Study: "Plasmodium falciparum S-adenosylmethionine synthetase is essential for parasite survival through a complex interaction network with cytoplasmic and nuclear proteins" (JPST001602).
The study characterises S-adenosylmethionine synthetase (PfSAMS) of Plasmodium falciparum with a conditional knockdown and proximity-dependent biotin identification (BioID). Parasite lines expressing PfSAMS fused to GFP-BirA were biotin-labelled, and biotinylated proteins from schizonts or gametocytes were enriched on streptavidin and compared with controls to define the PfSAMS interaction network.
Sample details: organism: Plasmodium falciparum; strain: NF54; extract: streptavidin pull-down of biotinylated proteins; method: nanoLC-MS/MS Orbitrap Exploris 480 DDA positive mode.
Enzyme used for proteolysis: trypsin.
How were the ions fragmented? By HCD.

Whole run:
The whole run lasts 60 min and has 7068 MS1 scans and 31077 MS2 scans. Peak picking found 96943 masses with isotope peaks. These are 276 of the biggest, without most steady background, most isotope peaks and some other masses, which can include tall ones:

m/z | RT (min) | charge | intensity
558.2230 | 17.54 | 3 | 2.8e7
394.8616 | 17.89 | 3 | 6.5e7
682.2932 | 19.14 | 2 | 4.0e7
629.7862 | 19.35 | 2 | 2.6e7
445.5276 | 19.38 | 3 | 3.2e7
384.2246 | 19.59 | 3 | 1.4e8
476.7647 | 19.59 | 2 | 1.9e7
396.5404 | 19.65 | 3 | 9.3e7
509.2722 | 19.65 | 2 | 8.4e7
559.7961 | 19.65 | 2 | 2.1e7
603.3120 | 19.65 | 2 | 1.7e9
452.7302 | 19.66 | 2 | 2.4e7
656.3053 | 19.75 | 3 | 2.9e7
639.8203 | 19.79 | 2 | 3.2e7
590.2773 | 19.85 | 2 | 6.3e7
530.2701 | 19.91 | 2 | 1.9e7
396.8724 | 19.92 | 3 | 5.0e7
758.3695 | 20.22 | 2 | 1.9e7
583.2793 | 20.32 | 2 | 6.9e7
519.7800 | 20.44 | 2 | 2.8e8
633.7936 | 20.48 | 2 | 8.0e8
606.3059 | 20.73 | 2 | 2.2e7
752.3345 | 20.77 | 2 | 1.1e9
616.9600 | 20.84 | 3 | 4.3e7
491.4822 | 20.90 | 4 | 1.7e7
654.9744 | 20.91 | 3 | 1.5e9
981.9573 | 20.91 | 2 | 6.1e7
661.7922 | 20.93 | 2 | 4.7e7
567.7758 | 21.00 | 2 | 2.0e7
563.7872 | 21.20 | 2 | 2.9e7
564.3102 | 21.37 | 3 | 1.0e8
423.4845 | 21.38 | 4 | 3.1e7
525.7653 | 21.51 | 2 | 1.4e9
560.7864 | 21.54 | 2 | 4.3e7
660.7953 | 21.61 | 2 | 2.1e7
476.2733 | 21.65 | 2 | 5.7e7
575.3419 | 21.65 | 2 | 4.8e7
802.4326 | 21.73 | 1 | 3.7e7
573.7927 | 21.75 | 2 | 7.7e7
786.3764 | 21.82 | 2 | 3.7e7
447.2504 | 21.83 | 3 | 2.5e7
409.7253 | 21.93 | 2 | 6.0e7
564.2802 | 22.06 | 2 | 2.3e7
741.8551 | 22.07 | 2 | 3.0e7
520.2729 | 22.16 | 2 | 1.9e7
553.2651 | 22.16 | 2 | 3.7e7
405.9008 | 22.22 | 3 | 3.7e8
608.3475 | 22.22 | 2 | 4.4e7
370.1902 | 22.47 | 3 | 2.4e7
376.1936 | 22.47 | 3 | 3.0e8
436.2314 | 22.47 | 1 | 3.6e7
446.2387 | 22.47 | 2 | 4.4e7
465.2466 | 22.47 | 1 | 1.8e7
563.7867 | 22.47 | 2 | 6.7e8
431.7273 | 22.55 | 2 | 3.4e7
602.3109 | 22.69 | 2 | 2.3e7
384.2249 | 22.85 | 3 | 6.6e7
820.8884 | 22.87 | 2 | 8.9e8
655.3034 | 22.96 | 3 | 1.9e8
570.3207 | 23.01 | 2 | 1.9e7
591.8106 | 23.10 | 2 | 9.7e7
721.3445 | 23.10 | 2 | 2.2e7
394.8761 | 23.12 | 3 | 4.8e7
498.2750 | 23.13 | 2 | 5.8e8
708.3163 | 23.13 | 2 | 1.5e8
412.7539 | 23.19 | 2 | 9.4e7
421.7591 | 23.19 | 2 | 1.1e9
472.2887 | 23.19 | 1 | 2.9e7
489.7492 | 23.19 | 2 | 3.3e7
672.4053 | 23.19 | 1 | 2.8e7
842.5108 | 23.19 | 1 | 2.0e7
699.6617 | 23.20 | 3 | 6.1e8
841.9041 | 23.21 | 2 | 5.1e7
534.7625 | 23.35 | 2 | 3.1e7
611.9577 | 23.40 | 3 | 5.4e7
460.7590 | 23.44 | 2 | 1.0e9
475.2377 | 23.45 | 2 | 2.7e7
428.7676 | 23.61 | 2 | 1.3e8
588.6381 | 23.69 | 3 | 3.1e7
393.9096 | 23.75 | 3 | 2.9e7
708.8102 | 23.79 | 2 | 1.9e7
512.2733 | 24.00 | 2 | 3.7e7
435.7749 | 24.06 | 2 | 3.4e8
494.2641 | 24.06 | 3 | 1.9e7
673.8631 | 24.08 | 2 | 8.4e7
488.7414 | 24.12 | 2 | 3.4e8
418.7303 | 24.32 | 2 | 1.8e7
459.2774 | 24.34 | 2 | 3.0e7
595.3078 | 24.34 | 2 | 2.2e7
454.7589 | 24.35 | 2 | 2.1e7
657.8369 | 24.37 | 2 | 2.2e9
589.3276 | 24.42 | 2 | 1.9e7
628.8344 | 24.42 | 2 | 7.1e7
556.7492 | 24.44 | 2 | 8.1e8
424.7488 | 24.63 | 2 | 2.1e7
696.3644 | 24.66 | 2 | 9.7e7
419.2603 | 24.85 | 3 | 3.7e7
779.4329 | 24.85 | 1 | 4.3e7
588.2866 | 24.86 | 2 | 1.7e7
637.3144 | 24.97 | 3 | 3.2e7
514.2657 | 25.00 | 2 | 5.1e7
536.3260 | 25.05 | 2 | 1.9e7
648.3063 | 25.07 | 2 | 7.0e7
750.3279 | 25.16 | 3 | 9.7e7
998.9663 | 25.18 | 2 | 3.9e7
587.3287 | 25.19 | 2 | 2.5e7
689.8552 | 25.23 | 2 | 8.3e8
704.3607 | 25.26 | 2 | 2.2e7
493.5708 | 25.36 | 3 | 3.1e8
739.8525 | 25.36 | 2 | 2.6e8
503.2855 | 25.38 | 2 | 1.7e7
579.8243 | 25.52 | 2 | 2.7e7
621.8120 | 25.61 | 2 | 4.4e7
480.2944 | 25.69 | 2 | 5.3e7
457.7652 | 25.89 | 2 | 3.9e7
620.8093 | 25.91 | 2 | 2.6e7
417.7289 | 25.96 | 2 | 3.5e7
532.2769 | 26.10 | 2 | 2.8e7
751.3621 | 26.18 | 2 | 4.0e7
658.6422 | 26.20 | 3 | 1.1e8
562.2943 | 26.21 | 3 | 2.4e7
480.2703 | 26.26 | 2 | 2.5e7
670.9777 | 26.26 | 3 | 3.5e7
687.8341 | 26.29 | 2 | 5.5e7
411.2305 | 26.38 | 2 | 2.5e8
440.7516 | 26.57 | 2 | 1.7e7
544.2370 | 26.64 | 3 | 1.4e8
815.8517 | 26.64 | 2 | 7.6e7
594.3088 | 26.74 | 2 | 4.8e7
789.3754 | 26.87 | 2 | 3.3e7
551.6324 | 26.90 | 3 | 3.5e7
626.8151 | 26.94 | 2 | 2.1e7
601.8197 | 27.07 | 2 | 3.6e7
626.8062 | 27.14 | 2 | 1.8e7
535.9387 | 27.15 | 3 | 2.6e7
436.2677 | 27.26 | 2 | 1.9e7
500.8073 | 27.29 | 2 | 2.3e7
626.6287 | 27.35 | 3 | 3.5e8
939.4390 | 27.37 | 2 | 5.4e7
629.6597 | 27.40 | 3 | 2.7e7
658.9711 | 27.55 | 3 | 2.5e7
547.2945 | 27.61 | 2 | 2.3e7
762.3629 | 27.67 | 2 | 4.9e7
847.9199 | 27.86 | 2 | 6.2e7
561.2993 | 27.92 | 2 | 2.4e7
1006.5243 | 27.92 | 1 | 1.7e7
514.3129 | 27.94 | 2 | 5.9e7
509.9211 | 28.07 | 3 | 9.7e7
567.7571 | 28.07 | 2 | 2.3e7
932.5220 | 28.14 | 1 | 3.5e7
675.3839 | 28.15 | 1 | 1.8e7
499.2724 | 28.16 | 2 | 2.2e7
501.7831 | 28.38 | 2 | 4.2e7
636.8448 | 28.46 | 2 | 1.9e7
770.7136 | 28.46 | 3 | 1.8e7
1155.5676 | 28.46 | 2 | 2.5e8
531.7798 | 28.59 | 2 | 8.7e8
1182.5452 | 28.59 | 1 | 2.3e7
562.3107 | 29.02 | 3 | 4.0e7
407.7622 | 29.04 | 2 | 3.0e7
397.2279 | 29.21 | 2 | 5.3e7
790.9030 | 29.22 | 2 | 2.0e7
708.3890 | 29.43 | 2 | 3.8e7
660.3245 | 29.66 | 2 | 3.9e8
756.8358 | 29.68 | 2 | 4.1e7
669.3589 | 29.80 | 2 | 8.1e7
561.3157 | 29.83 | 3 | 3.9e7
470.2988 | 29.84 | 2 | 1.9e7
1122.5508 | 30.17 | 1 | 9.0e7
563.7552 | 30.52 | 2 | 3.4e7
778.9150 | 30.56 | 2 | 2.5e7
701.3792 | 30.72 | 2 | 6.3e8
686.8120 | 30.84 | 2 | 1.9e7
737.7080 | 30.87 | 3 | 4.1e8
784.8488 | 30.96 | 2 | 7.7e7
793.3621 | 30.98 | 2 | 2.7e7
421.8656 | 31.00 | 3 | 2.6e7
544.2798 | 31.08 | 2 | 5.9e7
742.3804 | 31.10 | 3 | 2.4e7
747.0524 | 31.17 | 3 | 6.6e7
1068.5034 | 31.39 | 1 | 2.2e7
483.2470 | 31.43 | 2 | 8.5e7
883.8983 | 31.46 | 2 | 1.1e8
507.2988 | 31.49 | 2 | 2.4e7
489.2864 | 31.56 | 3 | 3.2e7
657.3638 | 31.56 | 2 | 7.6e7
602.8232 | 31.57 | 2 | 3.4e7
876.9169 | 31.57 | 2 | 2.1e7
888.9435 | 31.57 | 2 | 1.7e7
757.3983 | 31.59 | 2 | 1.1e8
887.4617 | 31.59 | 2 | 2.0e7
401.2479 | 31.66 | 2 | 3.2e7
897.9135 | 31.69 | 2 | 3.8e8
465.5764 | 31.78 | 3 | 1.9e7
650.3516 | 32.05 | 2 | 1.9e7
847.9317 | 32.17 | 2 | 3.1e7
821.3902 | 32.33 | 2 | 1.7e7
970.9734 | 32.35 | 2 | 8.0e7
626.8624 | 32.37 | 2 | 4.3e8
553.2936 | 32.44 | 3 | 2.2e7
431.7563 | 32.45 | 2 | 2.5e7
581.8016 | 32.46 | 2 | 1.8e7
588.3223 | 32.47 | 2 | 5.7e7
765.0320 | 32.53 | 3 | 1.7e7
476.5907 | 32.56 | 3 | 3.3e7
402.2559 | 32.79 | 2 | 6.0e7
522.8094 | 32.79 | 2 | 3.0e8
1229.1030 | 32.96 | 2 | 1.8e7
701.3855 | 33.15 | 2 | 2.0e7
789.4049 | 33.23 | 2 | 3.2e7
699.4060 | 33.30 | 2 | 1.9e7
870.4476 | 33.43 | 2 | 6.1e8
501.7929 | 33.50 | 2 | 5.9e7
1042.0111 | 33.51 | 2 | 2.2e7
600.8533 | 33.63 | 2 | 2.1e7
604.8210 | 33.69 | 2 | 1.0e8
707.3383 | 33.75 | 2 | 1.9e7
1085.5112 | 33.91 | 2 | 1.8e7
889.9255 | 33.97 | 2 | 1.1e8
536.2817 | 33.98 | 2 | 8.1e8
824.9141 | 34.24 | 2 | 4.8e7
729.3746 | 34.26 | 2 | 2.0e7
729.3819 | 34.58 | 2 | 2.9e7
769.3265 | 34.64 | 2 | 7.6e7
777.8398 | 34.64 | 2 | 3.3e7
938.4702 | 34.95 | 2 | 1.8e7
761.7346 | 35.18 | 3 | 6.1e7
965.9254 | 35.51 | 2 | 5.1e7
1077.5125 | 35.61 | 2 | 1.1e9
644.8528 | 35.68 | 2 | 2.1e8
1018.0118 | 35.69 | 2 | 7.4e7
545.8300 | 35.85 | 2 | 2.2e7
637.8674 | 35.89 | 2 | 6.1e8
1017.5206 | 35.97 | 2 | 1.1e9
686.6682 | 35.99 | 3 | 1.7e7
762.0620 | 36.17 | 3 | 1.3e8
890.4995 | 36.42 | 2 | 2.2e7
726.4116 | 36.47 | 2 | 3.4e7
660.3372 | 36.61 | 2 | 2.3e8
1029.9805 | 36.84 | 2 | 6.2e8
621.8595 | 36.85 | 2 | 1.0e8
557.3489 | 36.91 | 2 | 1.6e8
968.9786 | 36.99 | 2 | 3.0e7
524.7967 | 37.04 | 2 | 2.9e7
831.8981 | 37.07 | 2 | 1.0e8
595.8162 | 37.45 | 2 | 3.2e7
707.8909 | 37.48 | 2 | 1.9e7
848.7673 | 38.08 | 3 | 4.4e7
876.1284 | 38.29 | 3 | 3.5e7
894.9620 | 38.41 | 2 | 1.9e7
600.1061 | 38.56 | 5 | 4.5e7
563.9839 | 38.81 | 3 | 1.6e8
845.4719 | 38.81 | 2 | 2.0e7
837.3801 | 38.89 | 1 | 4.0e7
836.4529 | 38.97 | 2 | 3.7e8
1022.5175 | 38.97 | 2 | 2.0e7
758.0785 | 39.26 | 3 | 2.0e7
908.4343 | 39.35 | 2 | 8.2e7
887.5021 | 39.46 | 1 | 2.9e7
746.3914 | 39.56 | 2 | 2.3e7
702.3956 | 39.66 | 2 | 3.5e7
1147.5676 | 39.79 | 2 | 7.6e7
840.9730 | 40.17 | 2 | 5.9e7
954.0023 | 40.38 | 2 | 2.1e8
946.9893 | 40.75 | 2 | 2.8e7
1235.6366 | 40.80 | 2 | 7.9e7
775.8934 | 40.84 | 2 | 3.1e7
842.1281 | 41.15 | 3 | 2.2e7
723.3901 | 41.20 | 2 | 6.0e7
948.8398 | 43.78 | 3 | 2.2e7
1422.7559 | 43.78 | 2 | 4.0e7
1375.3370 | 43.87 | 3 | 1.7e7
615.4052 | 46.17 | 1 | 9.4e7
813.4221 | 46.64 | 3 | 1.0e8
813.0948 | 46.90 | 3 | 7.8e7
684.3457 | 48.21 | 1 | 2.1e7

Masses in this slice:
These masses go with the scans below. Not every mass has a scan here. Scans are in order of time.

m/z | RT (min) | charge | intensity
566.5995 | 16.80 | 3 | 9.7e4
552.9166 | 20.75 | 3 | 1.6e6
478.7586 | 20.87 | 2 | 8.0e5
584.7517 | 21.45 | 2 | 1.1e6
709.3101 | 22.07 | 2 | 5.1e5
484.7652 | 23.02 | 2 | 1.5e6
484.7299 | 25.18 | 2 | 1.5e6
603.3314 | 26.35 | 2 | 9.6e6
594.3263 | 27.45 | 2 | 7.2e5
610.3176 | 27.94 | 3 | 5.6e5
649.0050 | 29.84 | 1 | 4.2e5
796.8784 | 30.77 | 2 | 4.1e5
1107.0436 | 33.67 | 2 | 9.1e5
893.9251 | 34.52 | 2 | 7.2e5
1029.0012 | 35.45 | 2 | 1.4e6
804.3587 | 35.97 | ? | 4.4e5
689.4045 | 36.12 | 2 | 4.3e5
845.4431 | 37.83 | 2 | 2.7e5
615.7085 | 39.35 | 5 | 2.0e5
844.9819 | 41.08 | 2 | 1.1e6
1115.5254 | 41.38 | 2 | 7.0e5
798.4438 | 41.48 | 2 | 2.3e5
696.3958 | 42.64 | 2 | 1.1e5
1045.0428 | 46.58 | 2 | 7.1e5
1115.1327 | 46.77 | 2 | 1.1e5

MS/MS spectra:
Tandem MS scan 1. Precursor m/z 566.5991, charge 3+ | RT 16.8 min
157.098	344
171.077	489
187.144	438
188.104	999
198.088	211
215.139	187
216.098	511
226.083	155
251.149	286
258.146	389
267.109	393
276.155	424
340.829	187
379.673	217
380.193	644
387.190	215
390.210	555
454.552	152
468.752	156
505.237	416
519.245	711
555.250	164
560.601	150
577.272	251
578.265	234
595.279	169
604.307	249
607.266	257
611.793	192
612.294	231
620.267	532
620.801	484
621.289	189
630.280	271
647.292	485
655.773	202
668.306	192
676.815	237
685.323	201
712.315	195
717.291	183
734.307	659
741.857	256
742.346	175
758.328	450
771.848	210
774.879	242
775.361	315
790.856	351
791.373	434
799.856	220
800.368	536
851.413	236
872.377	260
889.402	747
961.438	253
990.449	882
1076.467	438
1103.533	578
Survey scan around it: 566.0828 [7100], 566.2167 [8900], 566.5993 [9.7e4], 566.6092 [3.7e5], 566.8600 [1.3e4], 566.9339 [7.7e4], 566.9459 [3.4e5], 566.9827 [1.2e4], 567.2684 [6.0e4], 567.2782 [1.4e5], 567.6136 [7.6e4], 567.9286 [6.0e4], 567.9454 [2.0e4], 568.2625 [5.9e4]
Top candidate: VGTLNHDNLNDDTNR
Probability correct: 0.99
Ion assignments: 157.098 b2, 258.146 b3, 390.210 y3, 505.237 y4, 560.601 p-H2O+++, 607.266 y10++, 620.267 y5, 655.773 y11-NH3++, 712.315 y12-NH3++, 717.291 y6-NH3, 734.307 y6, 790.856 y14-H2O++, 799.856 y14++, 851.413 b8, 961.438 y8, 1076.467 y9

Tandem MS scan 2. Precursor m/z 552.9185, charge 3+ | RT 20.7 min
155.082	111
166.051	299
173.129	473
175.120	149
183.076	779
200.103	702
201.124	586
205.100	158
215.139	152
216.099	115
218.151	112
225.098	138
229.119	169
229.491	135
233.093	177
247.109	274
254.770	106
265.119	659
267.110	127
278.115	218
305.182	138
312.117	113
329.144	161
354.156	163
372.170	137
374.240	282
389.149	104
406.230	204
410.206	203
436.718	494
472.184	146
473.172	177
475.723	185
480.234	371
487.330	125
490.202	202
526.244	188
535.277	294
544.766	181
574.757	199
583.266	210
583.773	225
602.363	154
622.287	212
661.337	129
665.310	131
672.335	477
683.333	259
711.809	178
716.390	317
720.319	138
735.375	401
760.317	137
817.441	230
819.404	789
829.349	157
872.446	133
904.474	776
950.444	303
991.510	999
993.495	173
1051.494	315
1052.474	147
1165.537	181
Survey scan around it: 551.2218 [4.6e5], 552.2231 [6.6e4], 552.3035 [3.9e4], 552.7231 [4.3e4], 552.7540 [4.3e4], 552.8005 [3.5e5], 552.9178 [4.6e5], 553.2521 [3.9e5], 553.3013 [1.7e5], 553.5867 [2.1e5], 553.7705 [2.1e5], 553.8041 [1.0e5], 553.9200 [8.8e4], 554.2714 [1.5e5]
Top candidate: AQEYNTMFHETSAK
Probability correct: 0.99
Ion assignments: 183.076 b2-NH3, 200.103 b2, 201.124 y2-NH3, 218.151 y2, 305.182 y3, 312.117 b3-NH3, 329.144 b3, 406.230 y4, 410.206 y7++, 475.723 y8++, 526.244 y9++, 535.277 y5, 574.757 y10-NH3++, 583.266 y10++, 583.773 y10++ isotope, 672.335 y6, 720.319 y12-H2O++, 819.404 y7, 950.444 y8, 1051.494 y9, 1165.537 y10
Likely co-fragmented peptide: ISSTNDINLK, charge 2, m/z 552.80; its peaks: 374.240 y3, 817.441 y7, 904.474 y8, 991.510 y9

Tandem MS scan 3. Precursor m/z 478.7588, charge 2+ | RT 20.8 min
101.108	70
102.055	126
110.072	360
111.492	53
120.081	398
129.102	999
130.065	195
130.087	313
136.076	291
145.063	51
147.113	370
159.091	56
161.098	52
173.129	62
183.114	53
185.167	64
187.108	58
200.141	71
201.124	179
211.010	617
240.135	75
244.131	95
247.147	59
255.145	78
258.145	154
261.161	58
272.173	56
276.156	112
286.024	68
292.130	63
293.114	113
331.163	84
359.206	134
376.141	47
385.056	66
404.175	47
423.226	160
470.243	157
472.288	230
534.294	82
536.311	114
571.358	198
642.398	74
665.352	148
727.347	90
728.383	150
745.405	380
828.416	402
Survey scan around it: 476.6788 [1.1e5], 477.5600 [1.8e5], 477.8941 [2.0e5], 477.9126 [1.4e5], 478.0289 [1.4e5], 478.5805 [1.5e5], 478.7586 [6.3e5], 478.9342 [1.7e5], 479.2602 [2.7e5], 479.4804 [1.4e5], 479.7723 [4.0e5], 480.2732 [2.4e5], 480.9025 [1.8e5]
Top candidate: KYEIFEK
Probability correct: 0.90
Other contenders: KYELFEK (prob. 0.05)
The I/L forms fit the peaks equally well.
Ion assignments under the best match: 101.108 a1, 102.055 Imm-E, 120.081 Imm-F, 129.102 y1-H2O, 130.087 y1-NH3, 136.076 Imm-Y, 147.113 y1, 258.145 y2-H2O, 276.156 y2, 423.226 y3, 470.243 p-NH3++, 534.294 b4, 536.311 y4, 665.352 y5, 828.416 y6

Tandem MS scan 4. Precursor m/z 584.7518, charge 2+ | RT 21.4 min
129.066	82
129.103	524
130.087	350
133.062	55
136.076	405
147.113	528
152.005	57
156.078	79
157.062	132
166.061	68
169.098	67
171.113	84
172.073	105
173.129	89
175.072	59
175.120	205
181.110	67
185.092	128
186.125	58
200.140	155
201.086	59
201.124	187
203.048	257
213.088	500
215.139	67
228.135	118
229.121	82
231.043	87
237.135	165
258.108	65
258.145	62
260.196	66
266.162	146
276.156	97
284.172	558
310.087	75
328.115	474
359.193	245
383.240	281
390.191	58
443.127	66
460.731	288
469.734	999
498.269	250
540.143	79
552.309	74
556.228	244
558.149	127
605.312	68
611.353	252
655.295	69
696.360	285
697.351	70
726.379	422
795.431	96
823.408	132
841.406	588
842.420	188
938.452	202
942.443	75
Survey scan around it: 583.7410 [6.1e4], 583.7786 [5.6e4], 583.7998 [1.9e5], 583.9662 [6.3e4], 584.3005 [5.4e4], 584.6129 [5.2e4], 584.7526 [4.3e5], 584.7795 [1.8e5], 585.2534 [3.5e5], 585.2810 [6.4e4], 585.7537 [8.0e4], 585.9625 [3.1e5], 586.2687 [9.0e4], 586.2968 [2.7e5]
Top candidate: C(+39.99)SPDDLDVHK
Probability correct: 0.75
Other contenders: none of these (prob. 0.25)
Ion assignments: 129.103 y1-H2O, 130.087 y1-NH3, 147.113 y1, 185.092 internal SP, 203.048 a2, 213.088 internal PD, 231.043 b2, 237.135 internal VH, 266.162 y2-H2O, 284.172 y2, 310.087 b3-H2O, 328.115 internal PDD, 383.240 y3, 443.127 b4, 460.731 y8-H2O++, 469.734 y8++, 498.269 y4, 540.143 b5-H2O, 556.228 internal PDDLD, 558.149 b5, 611.353 y5, 655.295 internal PDDLDV, 726.379 y6, 841.406 y7, 938.452 y8

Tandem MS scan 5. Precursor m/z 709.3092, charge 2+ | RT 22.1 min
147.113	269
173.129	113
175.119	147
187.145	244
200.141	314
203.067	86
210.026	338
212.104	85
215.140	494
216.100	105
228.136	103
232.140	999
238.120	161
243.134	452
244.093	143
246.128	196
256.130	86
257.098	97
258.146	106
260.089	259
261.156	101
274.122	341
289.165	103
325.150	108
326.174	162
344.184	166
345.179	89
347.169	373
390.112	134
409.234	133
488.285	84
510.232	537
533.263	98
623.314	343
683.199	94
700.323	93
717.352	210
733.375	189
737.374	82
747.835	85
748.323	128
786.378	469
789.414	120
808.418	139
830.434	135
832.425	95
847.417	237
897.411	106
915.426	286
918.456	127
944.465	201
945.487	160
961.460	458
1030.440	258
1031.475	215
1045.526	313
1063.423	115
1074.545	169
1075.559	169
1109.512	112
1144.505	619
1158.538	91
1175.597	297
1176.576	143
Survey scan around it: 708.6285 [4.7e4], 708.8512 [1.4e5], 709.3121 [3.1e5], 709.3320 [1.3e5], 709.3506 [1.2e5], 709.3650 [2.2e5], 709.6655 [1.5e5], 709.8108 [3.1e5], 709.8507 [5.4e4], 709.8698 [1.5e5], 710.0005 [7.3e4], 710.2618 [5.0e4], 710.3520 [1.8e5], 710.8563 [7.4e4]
Top candidate: LC(+57.02)NDEYLYN(+0.98)GR
Probability correct: 0.99
Ion assignments: 175.119 y1, 232.140 y2, 246.128 a2, 274.122 b2, 347.169 y3, 510.232 y4, 623.314 y5, 786.378 y6, 897.411 y7-H2O, 915.426 y7, 1030.440 y8, 1144.505 y9

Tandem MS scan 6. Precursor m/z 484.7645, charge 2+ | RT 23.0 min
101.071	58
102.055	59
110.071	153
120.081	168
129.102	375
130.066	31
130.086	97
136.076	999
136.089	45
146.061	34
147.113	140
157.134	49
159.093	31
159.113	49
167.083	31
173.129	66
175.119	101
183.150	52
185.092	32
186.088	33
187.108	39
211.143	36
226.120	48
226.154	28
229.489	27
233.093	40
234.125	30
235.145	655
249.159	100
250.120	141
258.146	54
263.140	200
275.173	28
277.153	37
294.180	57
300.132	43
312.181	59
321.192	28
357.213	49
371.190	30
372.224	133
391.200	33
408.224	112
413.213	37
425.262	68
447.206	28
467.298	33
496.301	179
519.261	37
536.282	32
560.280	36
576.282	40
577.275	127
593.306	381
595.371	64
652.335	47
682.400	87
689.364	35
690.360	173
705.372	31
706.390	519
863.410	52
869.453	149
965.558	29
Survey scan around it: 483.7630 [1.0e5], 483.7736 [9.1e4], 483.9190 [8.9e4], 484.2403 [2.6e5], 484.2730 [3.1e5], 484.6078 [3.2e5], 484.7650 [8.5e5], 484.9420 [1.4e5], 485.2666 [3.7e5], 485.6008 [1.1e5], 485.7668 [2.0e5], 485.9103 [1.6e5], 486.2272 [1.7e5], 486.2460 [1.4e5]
Top candidate: VYIGQNFK
Probability correct: 0.99
Ion assignments: 101.071 Imm-Q, 120.081 Imm-F, 129.102 y1-H2O, 130.086 y1-NH3, 136.076 Imm-Y, 147.113 y1, 186.088 internal GQ, 235.145 a2, 263.140 b2, 277.153 y2-NH3, 294.180 y2, 300.132 internal GQN, 391.200 y3-NH3, 408.224 y3, 413.213 internal IGQN, 519.261 y4-NH3, 536.282 y4, 576.282 y5-NH3, 593.306 y5, 689.364 y6-NH3, 706.390 y6, 869.453 y7
Likely co-fragmented peptide: EDLKPSVSVALHR, charge 3, m/z 484.27; its peaks: 175.119 y1, 312.181 y2, 425.262 y3, 496.301 y4, 595.371 y5, 682.400 y6, 965.558 y9

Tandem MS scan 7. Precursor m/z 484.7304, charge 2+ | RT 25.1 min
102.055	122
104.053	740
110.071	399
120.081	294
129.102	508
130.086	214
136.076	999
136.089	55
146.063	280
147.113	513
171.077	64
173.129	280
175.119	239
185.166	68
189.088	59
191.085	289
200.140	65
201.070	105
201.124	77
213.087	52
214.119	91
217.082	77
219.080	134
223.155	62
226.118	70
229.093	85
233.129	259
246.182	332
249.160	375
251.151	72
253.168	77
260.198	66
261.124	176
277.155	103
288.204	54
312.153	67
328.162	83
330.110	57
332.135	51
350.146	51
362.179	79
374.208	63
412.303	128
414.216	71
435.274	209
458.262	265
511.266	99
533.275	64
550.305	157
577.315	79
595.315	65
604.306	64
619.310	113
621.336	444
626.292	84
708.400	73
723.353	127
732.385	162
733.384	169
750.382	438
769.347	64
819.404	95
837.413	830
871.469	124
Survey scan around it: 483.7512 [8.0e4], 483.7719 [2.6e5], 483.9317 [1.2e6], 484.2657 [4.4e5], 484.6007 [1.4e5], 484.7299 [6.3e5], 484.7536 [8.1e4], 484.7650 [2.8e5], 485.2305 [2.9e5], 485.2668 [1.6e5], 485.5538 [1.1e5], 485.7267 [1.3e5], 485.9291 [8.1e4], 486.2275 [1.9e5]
Top candidate: MSEVSC(+57.02)KK
Probability correct: 0.75
Other contenders: none of these (prob. 0.25)
Ion assignments: 102.055 Imm-E, 104.053 Imm-M, 129.102 y1-H2O, 130.086 y1-NH3, 147.113 y1, 191.085 a2, 201.070 b2-H2O, 219.080 b2, 330.110 b3-H2O, 621.336 y5, 750.382 y6, 819.404 y7-H2O, 837.413 y7

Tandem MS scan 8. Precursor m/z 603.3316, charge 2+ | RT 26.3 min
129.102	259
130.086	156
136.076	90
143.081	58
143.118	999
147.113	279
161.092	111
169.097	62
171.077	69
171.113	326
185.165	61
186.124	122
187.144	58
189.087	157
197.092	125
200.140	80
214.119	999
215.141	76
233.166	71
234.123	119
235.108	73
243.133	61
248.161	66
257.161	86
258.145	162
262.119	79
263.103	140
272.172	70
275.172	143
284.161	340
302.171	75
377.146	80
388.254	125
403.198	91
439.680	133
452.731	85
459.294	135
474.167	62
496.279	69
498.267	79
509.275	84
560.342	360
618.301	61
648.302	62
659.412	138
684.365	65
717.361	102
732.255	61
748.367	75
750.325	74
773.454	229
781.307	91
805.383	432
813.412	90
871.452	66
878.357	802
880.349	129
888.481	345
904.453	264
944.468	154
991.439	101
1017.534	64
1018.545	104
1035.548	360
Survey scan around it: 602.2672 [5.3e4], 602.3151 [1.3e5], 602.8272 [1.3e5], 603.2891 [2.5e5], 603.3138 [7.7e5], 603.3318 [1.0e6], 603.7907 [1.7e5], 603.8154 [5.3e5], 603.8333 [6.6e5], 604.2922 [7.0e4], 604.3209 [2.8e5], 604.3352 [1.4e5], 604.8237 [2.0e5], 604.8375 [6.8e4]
Top candidate: AVFDNVTAIQK
Probability correct: 0.99
Ion assignments: 129.102 y1-H2O, 130.086 y1-NH3, 143.118 a2, 147.113 y1, 171.113 b2, 257.161 y2-H2O, 258.145 y2-NH3, 275.172 y2, 377.146 internal FDN, 388.254 y3, 459.294 y4, 509.275 y9-H2O++, 560.342 y5, 659.412 y6, 773.454 y7, 871.452 y8-NH3, 888.481 y8, 1017.534 y9-H2O, 1035.548 y9

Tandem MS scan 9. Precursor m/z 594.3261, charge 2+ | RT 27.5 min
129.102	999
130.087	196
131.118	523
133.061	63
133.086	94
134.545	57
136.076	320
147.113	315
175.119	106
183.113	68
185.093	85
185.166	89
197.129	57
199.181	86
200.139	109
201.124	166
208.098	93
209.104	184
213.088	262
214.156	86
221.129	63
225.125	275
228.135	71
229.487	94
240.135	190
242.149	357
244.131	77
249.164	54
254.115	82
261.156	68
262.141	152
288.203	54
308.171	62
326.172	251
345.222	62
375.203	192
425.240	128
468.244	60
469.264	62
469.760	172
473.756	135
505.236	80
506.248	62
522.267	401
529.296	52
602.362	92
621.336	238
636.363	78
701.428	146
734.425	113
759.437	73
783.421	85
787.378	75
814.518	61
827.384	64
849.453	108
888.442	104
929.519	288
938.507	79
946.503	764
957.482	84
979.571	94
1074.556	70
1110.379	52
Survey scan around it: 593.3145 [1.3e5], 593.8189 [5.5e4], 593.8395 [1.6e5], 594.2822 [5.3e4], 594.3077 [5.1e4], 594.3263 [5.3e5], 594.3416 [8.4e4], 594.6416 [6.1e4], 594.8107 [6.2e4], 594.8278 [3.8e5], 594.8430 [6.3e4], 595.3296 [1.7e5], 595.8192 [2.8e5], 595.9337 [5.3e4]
Top candidate: IQPDIVFNNK
Probability correct: 0.99
Ion assignments: 129.102 y1-H2O, 130.087 y1-NH3, 147.113 y1, 214.156 a2, 225.125 b2-NH3, 242.149 b2, 244.131 y2-NH3, 261.156 y2, 326.172 internal PDI, 375.203 y3, 425.240 internal PDIV, 473.756 y8++, 505.236 y4-NH3, 522.267 y4, 621.336 y5, 734.425 y6, 849.453 y7, 946.503 y8, 1074.556 y9

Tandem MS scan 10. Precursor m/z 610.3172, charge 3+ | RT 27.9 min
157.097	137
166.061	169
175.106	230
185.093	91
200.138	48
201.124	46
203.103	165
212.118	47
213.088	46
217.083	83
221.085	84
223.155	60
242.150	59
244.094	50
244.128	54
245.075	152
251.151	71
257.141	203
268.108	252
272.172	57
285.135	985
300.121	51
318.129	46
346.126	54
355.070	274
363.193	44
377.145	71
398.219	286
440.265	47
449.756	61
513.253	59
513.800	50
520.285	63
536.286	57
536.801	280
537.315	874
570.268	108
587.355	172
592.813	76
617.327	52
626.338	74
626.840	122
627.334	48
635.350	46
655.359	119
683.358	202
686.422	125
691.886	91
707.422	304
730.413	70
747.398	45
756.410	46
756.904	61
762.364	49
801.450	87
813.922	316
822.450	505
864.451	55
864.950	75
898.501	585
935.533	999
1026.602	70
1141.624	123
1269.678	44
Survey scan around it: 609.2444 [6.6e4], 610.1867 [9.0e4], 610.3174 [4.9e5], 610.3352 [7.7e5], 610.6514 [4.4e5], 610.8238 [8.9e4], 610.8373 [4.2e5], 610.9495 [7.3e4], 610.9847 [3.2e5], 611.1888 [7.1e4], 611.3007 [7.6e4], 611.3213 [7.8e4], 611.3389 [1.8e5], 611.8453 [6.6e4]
Top candidate: TTDELQDKPDVGELIR
Probability correct: 0.99
Ion assignments: 175.106 a2, 185.093 b2-H2O, 203.103 b2, 300.121 b3-H2O, 318.129 b3, 346.126 internal TDE, 449.756 y8++, 513.800 y9++, 587.355 y5, 626.338 y11-H2O++, 626.840 y11-NH3++, 635.350 y11++, 686.422 y6, 691.886 y12++, 747.398 y13-H2O++, 756.410 y13++, 762.364 b14-H2O++, 801.450 y7, 813.922 y14++, 864.451 y15++, 864.950 y15++ isotope, 898.501 y8, 1026.602 y9, 1141.624 y10, 1269.678 y11

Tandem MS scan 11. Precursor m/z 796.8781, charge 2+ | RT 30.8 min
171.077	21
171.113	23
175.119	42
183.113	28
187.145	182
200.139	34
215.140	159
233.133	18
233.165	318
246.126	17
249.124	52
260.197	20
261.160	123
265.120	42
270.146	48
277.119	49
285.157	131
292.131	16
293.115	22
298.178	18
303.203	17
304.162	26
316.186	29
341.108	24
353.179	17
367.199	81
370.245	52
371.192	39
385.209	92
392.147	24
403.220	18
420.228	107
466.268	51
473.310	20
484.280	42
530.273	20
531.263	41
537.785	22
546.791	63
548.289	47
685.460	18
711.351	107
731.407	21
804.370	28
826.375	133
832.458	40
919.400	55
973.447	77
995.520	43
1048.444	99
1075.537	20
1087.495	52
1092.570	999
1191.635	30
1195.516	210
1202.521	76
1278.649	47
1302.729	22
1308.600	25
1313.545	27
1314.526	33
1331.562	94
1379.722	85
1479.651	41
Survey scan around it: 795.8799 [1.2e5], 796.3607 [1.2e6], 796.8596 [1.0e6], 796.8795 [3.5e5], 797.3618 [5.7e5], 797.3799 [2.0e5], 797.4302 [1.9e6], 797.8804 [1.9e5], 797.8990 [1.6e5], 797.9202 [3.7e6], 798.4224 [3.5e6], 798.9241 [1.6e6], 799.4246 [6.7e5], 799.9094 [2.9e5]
Top candidate: IGNIFEDEELEER
Probability correct: 0.90
Ion assignments: 171.113 b2, 175.119 y1, 285.157 b3, 304.162 y2, 804.370 y6, 919.400 y7, 1048.444 y8, 1195.516 y9, 1308.600 y10, 1479.651 y12

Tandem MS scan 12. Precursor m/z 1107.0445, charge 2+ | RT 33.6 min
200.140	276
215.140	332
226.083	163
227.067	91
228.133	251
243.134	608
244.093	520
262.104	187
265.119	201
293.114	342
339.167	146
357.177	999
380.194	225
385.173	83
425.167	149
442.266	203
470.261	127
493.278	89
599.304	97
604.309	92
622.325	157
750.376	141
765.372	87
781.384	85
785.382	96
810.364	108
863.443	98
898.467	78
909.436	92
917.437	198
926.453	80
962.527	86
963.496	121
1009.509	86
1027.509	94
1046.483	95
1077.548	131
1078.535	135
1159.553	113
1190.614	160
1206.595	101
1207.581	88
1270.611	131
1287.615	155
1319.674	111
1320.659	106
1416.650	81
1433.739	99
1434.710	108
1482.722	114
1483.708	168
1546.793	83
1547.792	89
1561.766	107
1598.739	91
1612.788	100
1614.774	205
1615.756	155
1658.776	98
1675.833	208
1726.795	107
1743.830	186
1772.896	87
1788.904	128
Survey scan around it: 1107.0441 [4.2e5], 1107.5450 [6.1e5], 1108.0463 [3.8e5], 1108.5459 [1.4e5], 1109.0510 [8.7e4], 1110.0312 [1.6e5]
Top candidate: LENLENNVQLEHLELYEN
Probability correct: 0.99
Ion assignments: 200.140 internal NL-CO, 215.140 a2, 228.133 internal NL, 243.134 b2, 244.093 y2-H2O, 262.104 y2, 265.119 internal YE-CO, 293.114 internal YE, 339.167 b3-H2O, 357.177 b3, 380.194 internal LEH, 425.167 y3, 442.266 a4, 470.261 b4, 493.278 internal LEHL, 599.304 b5, 810.364 b7-NH3, 898.467 a8, 909.436 b8-NH3, 917.437 y7, 926.453 b8, 1046.483 y8, 1159.553 y9, 1270.611 y10-NH3, 1287.615 y10, 1482.722 y12-H2O, 1483.708 y12-NH3, 1546.793 b13, 1547.792 b13 isotope, 1614.774 y13, 1675.833 b14, 1726.795 y14-NH3, 1743.830 y14, 1788.904 b15

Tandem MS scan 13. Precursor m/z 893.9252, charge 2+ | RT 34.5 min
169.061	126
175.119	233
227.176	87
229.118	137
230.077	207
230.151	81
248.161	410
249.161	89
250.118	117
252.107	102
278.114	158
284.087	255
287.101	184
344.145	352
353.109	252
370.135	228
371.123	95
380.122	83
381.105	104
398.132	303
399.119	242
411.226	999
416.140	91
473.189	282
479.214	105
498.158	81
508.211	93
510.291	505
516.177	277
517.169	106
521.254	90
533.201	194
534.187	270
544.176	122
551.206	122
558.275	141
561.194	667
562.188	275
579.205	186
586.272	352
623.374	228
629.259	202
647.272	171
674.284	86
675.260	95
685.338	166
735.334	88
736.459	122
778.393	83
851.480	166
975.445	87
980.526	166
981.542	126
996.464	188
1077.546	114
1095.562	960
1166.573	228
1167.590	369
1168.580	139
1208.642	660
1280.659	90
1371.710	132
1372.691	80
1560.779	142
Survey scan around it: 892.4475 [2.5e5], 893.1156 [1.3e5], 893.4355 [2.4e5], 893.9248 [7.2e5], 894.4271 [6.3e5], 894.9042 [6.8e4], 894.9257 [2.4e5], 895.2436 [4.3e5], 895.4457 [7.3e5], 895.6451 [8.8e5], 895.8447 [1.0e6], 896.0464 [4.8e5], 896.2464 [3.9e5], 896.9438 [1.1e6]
Top candidate: EGDNYIDEDLLVYTK
Probability correct: 0.99
Ion assignments: 169.061 b2-H2O, 227.176 internal LL, 230.077 internal DN, 230.151 y2-H2O, 248.161 y2, 250.118 internal NY-CO, 278.114 internal NY, 284.087 b3-H2O, 287.101 internal GDN, 398.132 b4-H2O, 399.119 b4-NH3, 411.226 y3, 416.140 b4, 473.189 internal IDED, 510.291 y4, 551.206 a5, 561.194 b5-H2O, 562.188 b5-NH3, 579.205 b5, 623.374 y5, 674.284 b6-H2O, 675.260 b6-NH3, 736.459 y6, 851.480 y7, 980.526 y8, 1077.546 y9-H2O, 1095.562 y9, 1208.642 y10, 1371.710 y11
Likely co-fragmented peptide: IDDYIGISMSGITSDAK, charge 2, m/z 893.43; its peaks: 229.118 b2, 344.145 b3, 521.254 y5, 778.393 y8, 996.464 y10, 1166.573 y12

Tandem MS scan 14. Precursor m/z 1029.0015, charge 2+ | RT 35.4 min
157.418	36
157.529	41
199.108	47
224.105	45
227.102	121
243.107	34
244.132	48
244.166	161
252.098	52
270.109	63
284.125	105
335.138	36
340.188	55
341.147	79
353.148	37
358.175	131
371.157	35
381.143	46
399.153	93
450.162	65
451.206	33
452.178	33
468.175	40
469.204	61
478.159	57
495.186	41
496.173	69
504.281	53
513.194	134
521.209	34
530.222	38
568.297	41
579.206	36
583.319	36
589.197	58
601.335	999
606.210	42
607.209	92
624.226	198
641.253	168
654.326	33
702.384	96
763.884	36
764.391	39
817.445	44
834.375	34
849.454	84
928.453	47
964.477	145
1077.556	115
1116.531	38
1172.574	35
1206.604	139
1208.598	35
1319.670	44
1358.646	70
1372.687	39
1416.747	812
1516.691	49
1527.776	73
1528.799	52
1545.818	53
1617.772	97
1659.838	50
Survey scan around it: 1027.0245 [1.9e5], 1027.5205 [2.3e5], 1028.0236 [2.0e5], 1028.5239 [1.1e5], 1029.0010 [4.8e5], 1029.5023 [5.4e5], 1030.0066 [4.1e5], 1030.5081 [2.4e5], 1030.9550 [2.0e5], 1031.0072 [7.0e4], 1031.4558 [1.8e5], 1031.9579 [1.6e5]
Top candidate: DGPENQPIEIDFTPPYPK
Probability correct: 0.99
Ion assignments: 199.108 internal TP, 227.102 internal PE, 243.107 internal NQ, 244.166 y2, 252.098 b3-H2O, 270.109 b3, 284.125 internal GPE, 340.188 internal PIE, 341.147 internal PEN, 358.175 internal PPY, 371.157 a4, 381.143 b4-H2O, 399.153 b4, 469.204 internal PENQ, 495.186 b5-H2O, 496.173 b5-NH3, 504.281 y4, 513.194 b5, 568.297 internal PIEID, 601.335 y5, 624.226 b6-NH3, 641.253 b6, 702.384 y6, 764.391 y13-NH3++, 849.454 y7, 964.477 y8, 1077.556 y9, 1206.604 y10, 1416.747 y12, 1527.776 y13-NH3

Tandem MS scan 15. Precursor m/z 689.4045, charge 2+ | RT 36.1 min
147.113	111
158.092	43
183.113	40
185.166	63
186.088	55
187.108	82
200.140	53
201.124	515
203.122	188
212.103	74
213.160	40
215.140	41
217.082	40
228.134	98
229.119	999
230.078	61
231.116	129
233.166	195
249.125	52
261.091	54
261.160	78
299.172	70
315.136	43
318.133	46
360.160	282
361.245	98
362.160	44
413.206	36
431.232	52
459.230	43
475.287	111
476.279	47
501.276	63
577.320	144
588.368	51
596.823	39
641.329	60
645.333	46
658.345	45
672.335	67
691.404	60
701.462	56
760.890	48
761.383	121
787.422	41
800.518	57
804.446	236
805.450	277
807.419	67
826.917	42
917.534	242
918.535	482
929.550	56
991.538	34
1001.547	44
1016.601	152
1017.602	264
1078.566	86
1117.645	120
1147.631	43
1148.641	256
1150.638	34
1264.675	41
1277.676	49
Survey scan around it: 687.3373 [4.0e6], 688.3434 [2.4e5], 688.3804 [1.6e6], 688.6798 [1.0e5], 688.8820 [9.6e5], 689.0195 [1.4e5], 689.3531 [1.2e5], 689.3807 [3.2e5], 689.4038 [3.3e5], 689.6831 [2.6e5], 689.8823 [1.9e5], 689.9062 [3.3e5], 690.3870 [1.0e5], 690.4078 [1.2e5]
Top candidate: IFTSEVLISLQK
Probability correct: 0.90
Ion assignments: 147.113 y1, 233.166 a2, 261.160 b2, 431.232 b4-H2O, 475.287 y4, 588.368 y5, 701.462 y6, 800.518 y7, 929.550 y8, 1016.601 y9, 1117.645 y10
Likely co-fragmented peptide: VEMVINITDTLK, charge 2, m/z 688.38; its peaks: 229.119 b2, 360.160 b3, 361.245 y3, 459.230 b4, 577.320 y5, 804.446 y7, 917.534 y8, 1147.631 y10

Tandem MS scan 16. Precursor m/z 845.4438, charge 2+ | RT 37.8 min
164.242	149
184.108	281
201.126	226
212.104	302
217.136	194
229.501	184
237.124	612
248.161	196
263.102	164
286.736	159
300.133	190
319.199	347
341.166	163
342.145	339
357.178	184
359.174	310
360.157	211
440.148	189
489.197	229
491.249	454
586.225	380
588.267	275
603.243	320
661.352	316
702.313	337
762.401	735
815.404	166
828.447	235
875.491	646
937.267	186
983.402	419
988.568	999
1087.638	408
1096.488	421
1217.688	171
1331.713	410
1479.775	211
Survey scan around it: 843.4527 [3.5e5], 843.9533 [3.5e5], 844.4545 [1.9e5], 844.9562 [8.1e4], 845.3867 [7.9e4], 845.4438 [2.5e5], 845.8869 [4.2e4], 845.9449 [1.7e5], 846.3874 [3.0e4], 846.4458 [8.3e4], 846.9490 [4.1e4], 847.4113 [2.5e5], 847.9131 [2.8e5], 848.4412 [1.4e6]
Top candidate: NPFDEVIITGLGN(+0.98)ATK
Probability correct: 0.98
Ion assignments: 184.108 a2, 212.104 b2, 248.161 y2, 263.102 internal FD, 319.199 y3, 341.166 b3-H2O, 342.145 b3-NH3, 357.178 internal LGN(+0.98)A, 359.174 b3, 360.157 internal PFD, 489.197 internal PFDE, 491.249 y5, 588.267 internal PFDEV, 603.243 b5, 661.352 y7, 702.313 b6, 762.401 y8, 815.404 b7, 875.491 y9, 988.568 y10, 1087.638 y11, 1331.713 y13

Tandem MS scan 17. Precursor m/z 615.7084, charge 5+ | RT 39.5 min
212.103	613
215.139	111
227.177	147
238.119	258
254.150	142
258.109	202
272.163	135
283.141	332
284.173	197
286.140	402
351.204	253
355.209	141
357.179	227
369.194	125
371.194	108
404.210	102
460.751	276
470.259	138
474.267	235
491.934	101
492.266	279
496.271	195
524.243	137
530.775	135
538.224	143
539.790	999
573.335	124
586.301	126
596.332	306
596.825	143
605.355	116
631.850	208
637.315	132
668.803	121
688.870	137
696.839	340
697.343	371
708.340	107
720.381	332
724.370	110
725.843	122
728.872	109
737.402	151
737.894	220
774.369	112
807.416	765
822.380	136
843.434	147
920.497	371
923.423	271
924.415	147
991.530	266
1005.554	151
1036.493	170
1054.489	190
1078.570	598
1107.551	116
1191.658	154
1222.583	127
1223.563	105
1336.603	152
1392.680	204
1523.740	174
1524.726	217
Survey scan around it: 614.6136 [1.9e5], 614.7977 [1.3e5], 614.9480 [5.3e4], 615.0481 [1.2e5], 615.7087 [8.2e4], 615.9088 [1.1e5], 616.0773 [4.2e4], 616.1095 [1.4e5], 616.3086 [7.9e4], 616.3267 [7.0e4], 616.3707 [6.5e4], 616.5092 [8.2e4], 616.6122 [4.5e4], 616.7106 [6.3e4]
Top candidate: none found

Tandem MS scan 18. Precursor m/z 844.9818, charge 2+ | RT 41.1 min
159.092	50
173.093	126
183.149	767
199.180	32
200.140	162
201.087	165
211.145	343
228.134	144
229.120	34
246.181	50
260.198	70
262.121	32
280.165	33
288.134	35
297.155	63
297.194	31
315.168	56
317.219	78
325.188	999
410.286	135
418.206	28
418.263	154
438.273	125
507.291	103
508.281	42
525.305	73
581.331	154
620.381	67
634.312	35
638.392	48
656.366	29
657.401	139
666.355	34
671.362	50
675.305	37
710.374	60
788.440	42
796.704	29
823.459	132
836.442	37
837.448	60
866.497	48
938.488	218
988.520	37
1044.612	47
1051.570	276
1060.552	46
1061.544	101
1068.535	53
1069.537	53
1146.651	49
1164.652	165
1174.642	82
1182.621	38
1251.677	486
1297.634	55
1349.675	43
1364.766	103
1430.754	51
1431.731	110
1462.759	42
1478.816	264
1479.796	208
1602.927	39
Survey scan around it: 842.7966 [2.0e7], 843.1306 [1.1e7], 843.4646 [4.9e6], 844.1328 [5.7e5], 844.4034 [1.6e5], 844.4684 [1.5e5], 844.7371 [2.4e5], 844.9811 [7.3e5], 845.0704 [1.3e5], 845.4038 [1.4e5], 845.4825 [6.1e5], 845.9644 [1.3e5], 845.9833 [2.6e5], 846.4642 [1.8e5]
Top candidate: PINISLIDLEYTAVK
Probability correct: 0.99
Ion assignments: 173.093 internal TA, 183.149 a2, 200.140 internal IN-CO, 211.145 b2, 228.134 internal IN, 229.120 internal ID, 246.181 y2, 297.155 internal NIS-H2O, 297.194 a3, 315.168 internal NIS, 317.219 y3, 325.188 b3, 418.263 y4, 438.273 b4, 507.291 b5-H2O, 508.281 b5-NH3, 525.305 b5, 581.331 y5, 620.381 b6-H2O, 638.392 b6, 710.374 y6, 823.459 y7, 866.497 b8, 938.488 y8, 1051.570 y9, 1146.651 y10-H2O, 1164.652 y10, 1251.677 y11, 1364.766 y12, 1478.816 y13

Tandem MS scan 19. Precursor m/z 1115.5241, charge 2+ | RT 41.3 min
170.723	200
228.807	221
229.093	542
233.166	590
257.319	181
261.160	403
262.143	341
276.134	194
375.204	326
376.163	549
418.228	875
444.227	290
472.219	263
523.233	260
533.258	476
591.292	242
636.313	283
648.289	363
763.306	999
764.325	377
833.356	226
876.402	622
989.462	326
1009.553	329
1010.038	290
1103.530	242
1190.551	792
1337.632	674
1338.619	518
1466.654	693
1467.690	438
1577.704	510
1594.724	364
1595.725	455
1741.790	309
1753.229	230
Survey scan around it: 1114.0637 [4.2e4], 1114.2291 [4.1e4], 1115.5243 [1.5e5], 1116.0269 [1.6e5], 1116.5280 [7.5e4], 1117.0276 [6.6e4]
Top candidate: IFNNFQEFSNLLDDDGVDK
Probability correct: 0.99
Ion assignments: 229.093 internal NN, 233.166 a2, 261.160 b2, 262.143 y2, 276.134 internal FQ, 375.204 b3, 376.163 internal FNN, 418.228 y4, 472.219 b4-NH3, 523.233 internal FNNF, 533.258 y5, 636.313 b5, 648.289 y6, 763.306 y7, 876.402 y8, 989.462 y9, 1103.530 y10, 1190.551 y11, 1337.632 y12, 1466.654 y13, 1577.704 y14-NH3, 1594.724 y14, 1595.725 y14 isotope, 1741.790 y15

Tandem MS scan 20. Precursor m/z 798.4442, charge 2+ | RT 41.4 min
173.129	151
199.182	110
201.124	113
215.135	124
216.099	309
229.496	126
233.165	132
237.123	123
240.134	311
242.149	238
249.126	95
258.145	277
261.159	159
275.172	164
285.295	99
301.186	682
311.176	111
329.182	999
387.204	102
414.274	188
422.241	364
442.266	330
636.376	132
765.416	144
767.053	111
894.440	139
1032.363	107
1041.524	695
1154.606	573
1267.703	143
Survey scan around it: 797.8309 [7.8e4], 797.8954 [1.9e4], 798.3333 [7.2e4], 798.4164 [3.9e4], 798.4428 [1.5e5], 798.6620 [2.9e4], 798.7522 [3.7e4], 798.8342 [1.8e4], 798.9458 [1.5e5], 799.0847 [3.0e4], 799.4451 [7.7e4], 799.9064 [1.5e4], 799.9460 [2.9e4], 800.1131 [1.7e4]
Top candidate: ISGAILFEETLFQK
Probability correct: 0.99
Ion assignments: 173.129 a2, 201.124 b2, 216.099 internal SGA, 233.165 internal LF-CO, 240.134 b3-H2O, 242.149 internal GAI, 258.145 b3, 261.159 internal LF, 275.172 y2, 301.186 a4, 311.176 b4-H2O, 329.182 b4, 414.274 a5, 422.241 y3, 442.266 b5, 636.376 y5, 765.416 y6, 1041.524 y8, 1154.606 y9, 1267.703 y10

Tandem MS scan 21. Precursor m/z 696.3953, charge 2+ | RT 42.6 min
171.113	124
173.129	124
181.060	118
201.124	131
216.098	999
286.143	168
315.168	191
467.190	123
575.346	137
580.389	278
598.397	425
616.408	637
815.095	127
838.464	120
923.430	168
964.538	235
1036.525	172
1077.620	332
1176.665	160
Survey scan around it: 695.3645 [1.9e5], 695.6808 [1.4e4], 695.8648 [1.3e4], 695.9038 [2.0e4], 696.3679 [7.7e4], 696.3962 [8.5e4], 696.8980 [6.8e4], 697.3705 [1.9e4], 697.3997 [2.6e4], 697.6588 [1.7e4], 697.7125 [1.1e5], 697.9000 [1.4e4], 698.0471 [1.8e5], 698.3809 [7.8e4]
Top candidate: SQVLEFLDIVTK
Probability correct: 0.90
Ion assignments: 173.129 internal VT-CO, 201.124 internal VT, 216.098 b2, 315.168 b3, 575.346 y5, 964.538 y8, 1077.620 y9

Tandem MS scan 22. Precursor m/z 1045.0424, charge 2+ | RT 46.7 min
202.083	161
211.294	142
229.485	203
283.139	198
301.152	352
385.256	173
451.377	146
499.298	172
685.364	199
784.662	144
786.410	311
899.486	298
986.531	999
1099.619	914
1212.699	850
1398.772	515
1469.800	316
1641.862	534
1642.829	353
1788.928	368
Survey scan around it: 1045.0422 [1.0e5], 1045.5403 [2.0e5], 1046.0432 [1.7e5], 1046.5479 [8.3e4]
Top candidate: NSVFGDAWLLSLTGENPLR
Probability correct: 0.99
Ion assignments: 202.083 b2, 283.139 b3-H2O, 301.152 b3, 385.256 y3, 499.298 y4, 685.364 y6, 786.410 y7, 899.486 y8, 986.531 y9, 1099.619 y10, 1212.699 y11, 1398.772 y12, 1469.800 y13, 1641.862 y15, 1788.928 y16

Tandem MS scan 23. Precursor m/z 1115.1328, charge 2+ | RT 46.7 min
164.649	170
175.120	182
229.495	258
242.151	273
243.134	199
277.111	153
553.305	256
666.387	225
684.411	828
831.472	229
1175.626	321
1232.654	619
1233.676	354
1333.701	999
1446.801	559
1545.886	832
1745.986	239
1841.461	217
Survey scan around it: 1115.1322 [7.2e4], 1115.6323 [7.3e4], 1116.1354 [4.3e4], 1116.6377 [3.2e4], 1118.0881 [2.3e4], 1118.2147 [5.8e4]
Top candidate: ELLQSIVITGGSSLFPGLIER
Probability correct: 0.99
Ion assignments: 175.120 y1, 242.151 internal LQ, 243.134 b2, 553.305 b5-H2O, 666.387 b6-H2O, 684.411 y6, 831.472 y7, 1175.626 y11, 1232.654 y12, 1333.701 y13, 1446.801 y14, 1545.886 y15, 1745.986 y17

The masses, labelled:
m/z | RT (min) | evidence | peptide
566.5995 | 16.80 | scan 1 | VGTLNHDNLNDDTNR
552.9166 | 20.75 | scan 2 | AQEYNTMFHETSAK
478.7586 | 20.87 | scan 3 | KYEIFEK
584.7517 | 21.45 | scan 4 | C(+39.99)SPDDLDVHK (uncertain)
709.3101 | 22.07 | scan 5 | LC(+57.02)NDEYLYN(+0.98)GR
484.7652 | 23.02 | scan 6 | VYIGQNFK
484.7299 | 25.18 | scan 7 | MSEVSC(+57.02)KK (uncertain)
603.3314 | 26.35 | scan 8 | AVFDNVTAIQK
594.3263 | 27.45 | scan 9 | IQPDIVFNNK
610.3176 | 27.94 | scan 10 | TTDELQDKPDVGELIR
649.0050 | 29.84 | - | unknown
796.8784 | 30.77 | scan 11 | IGNIFEDEELEER
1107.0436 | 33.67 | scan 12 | LENLENNVQLEHLELYEN
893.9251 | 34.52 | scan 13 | EGDNYIDEDLLVYTK
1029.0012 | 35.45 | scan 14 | DGPENQPIEIDFTPPYPK
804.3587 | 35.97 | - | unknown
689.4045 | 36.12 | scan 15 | IFTSEVLISLQK
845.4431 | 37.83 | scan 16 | NPFDEVIITGLGN(+0.98)ATK
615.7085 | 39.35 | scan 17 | unknown
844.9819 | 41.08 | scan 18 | PINISLIDLEYTAVK
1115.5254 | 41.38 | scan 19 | IFNNFQEFSNLLDDDGVDK
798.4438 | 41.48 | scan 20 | ISGAILFEETLFQK
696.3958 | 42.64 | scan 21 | SQVLEFLDIVTK
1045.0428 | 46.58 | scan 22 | NSVFGDAWLLSLTGENPLR
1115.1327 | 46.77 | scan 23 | ELLQSIVITGGSSLFPGLIER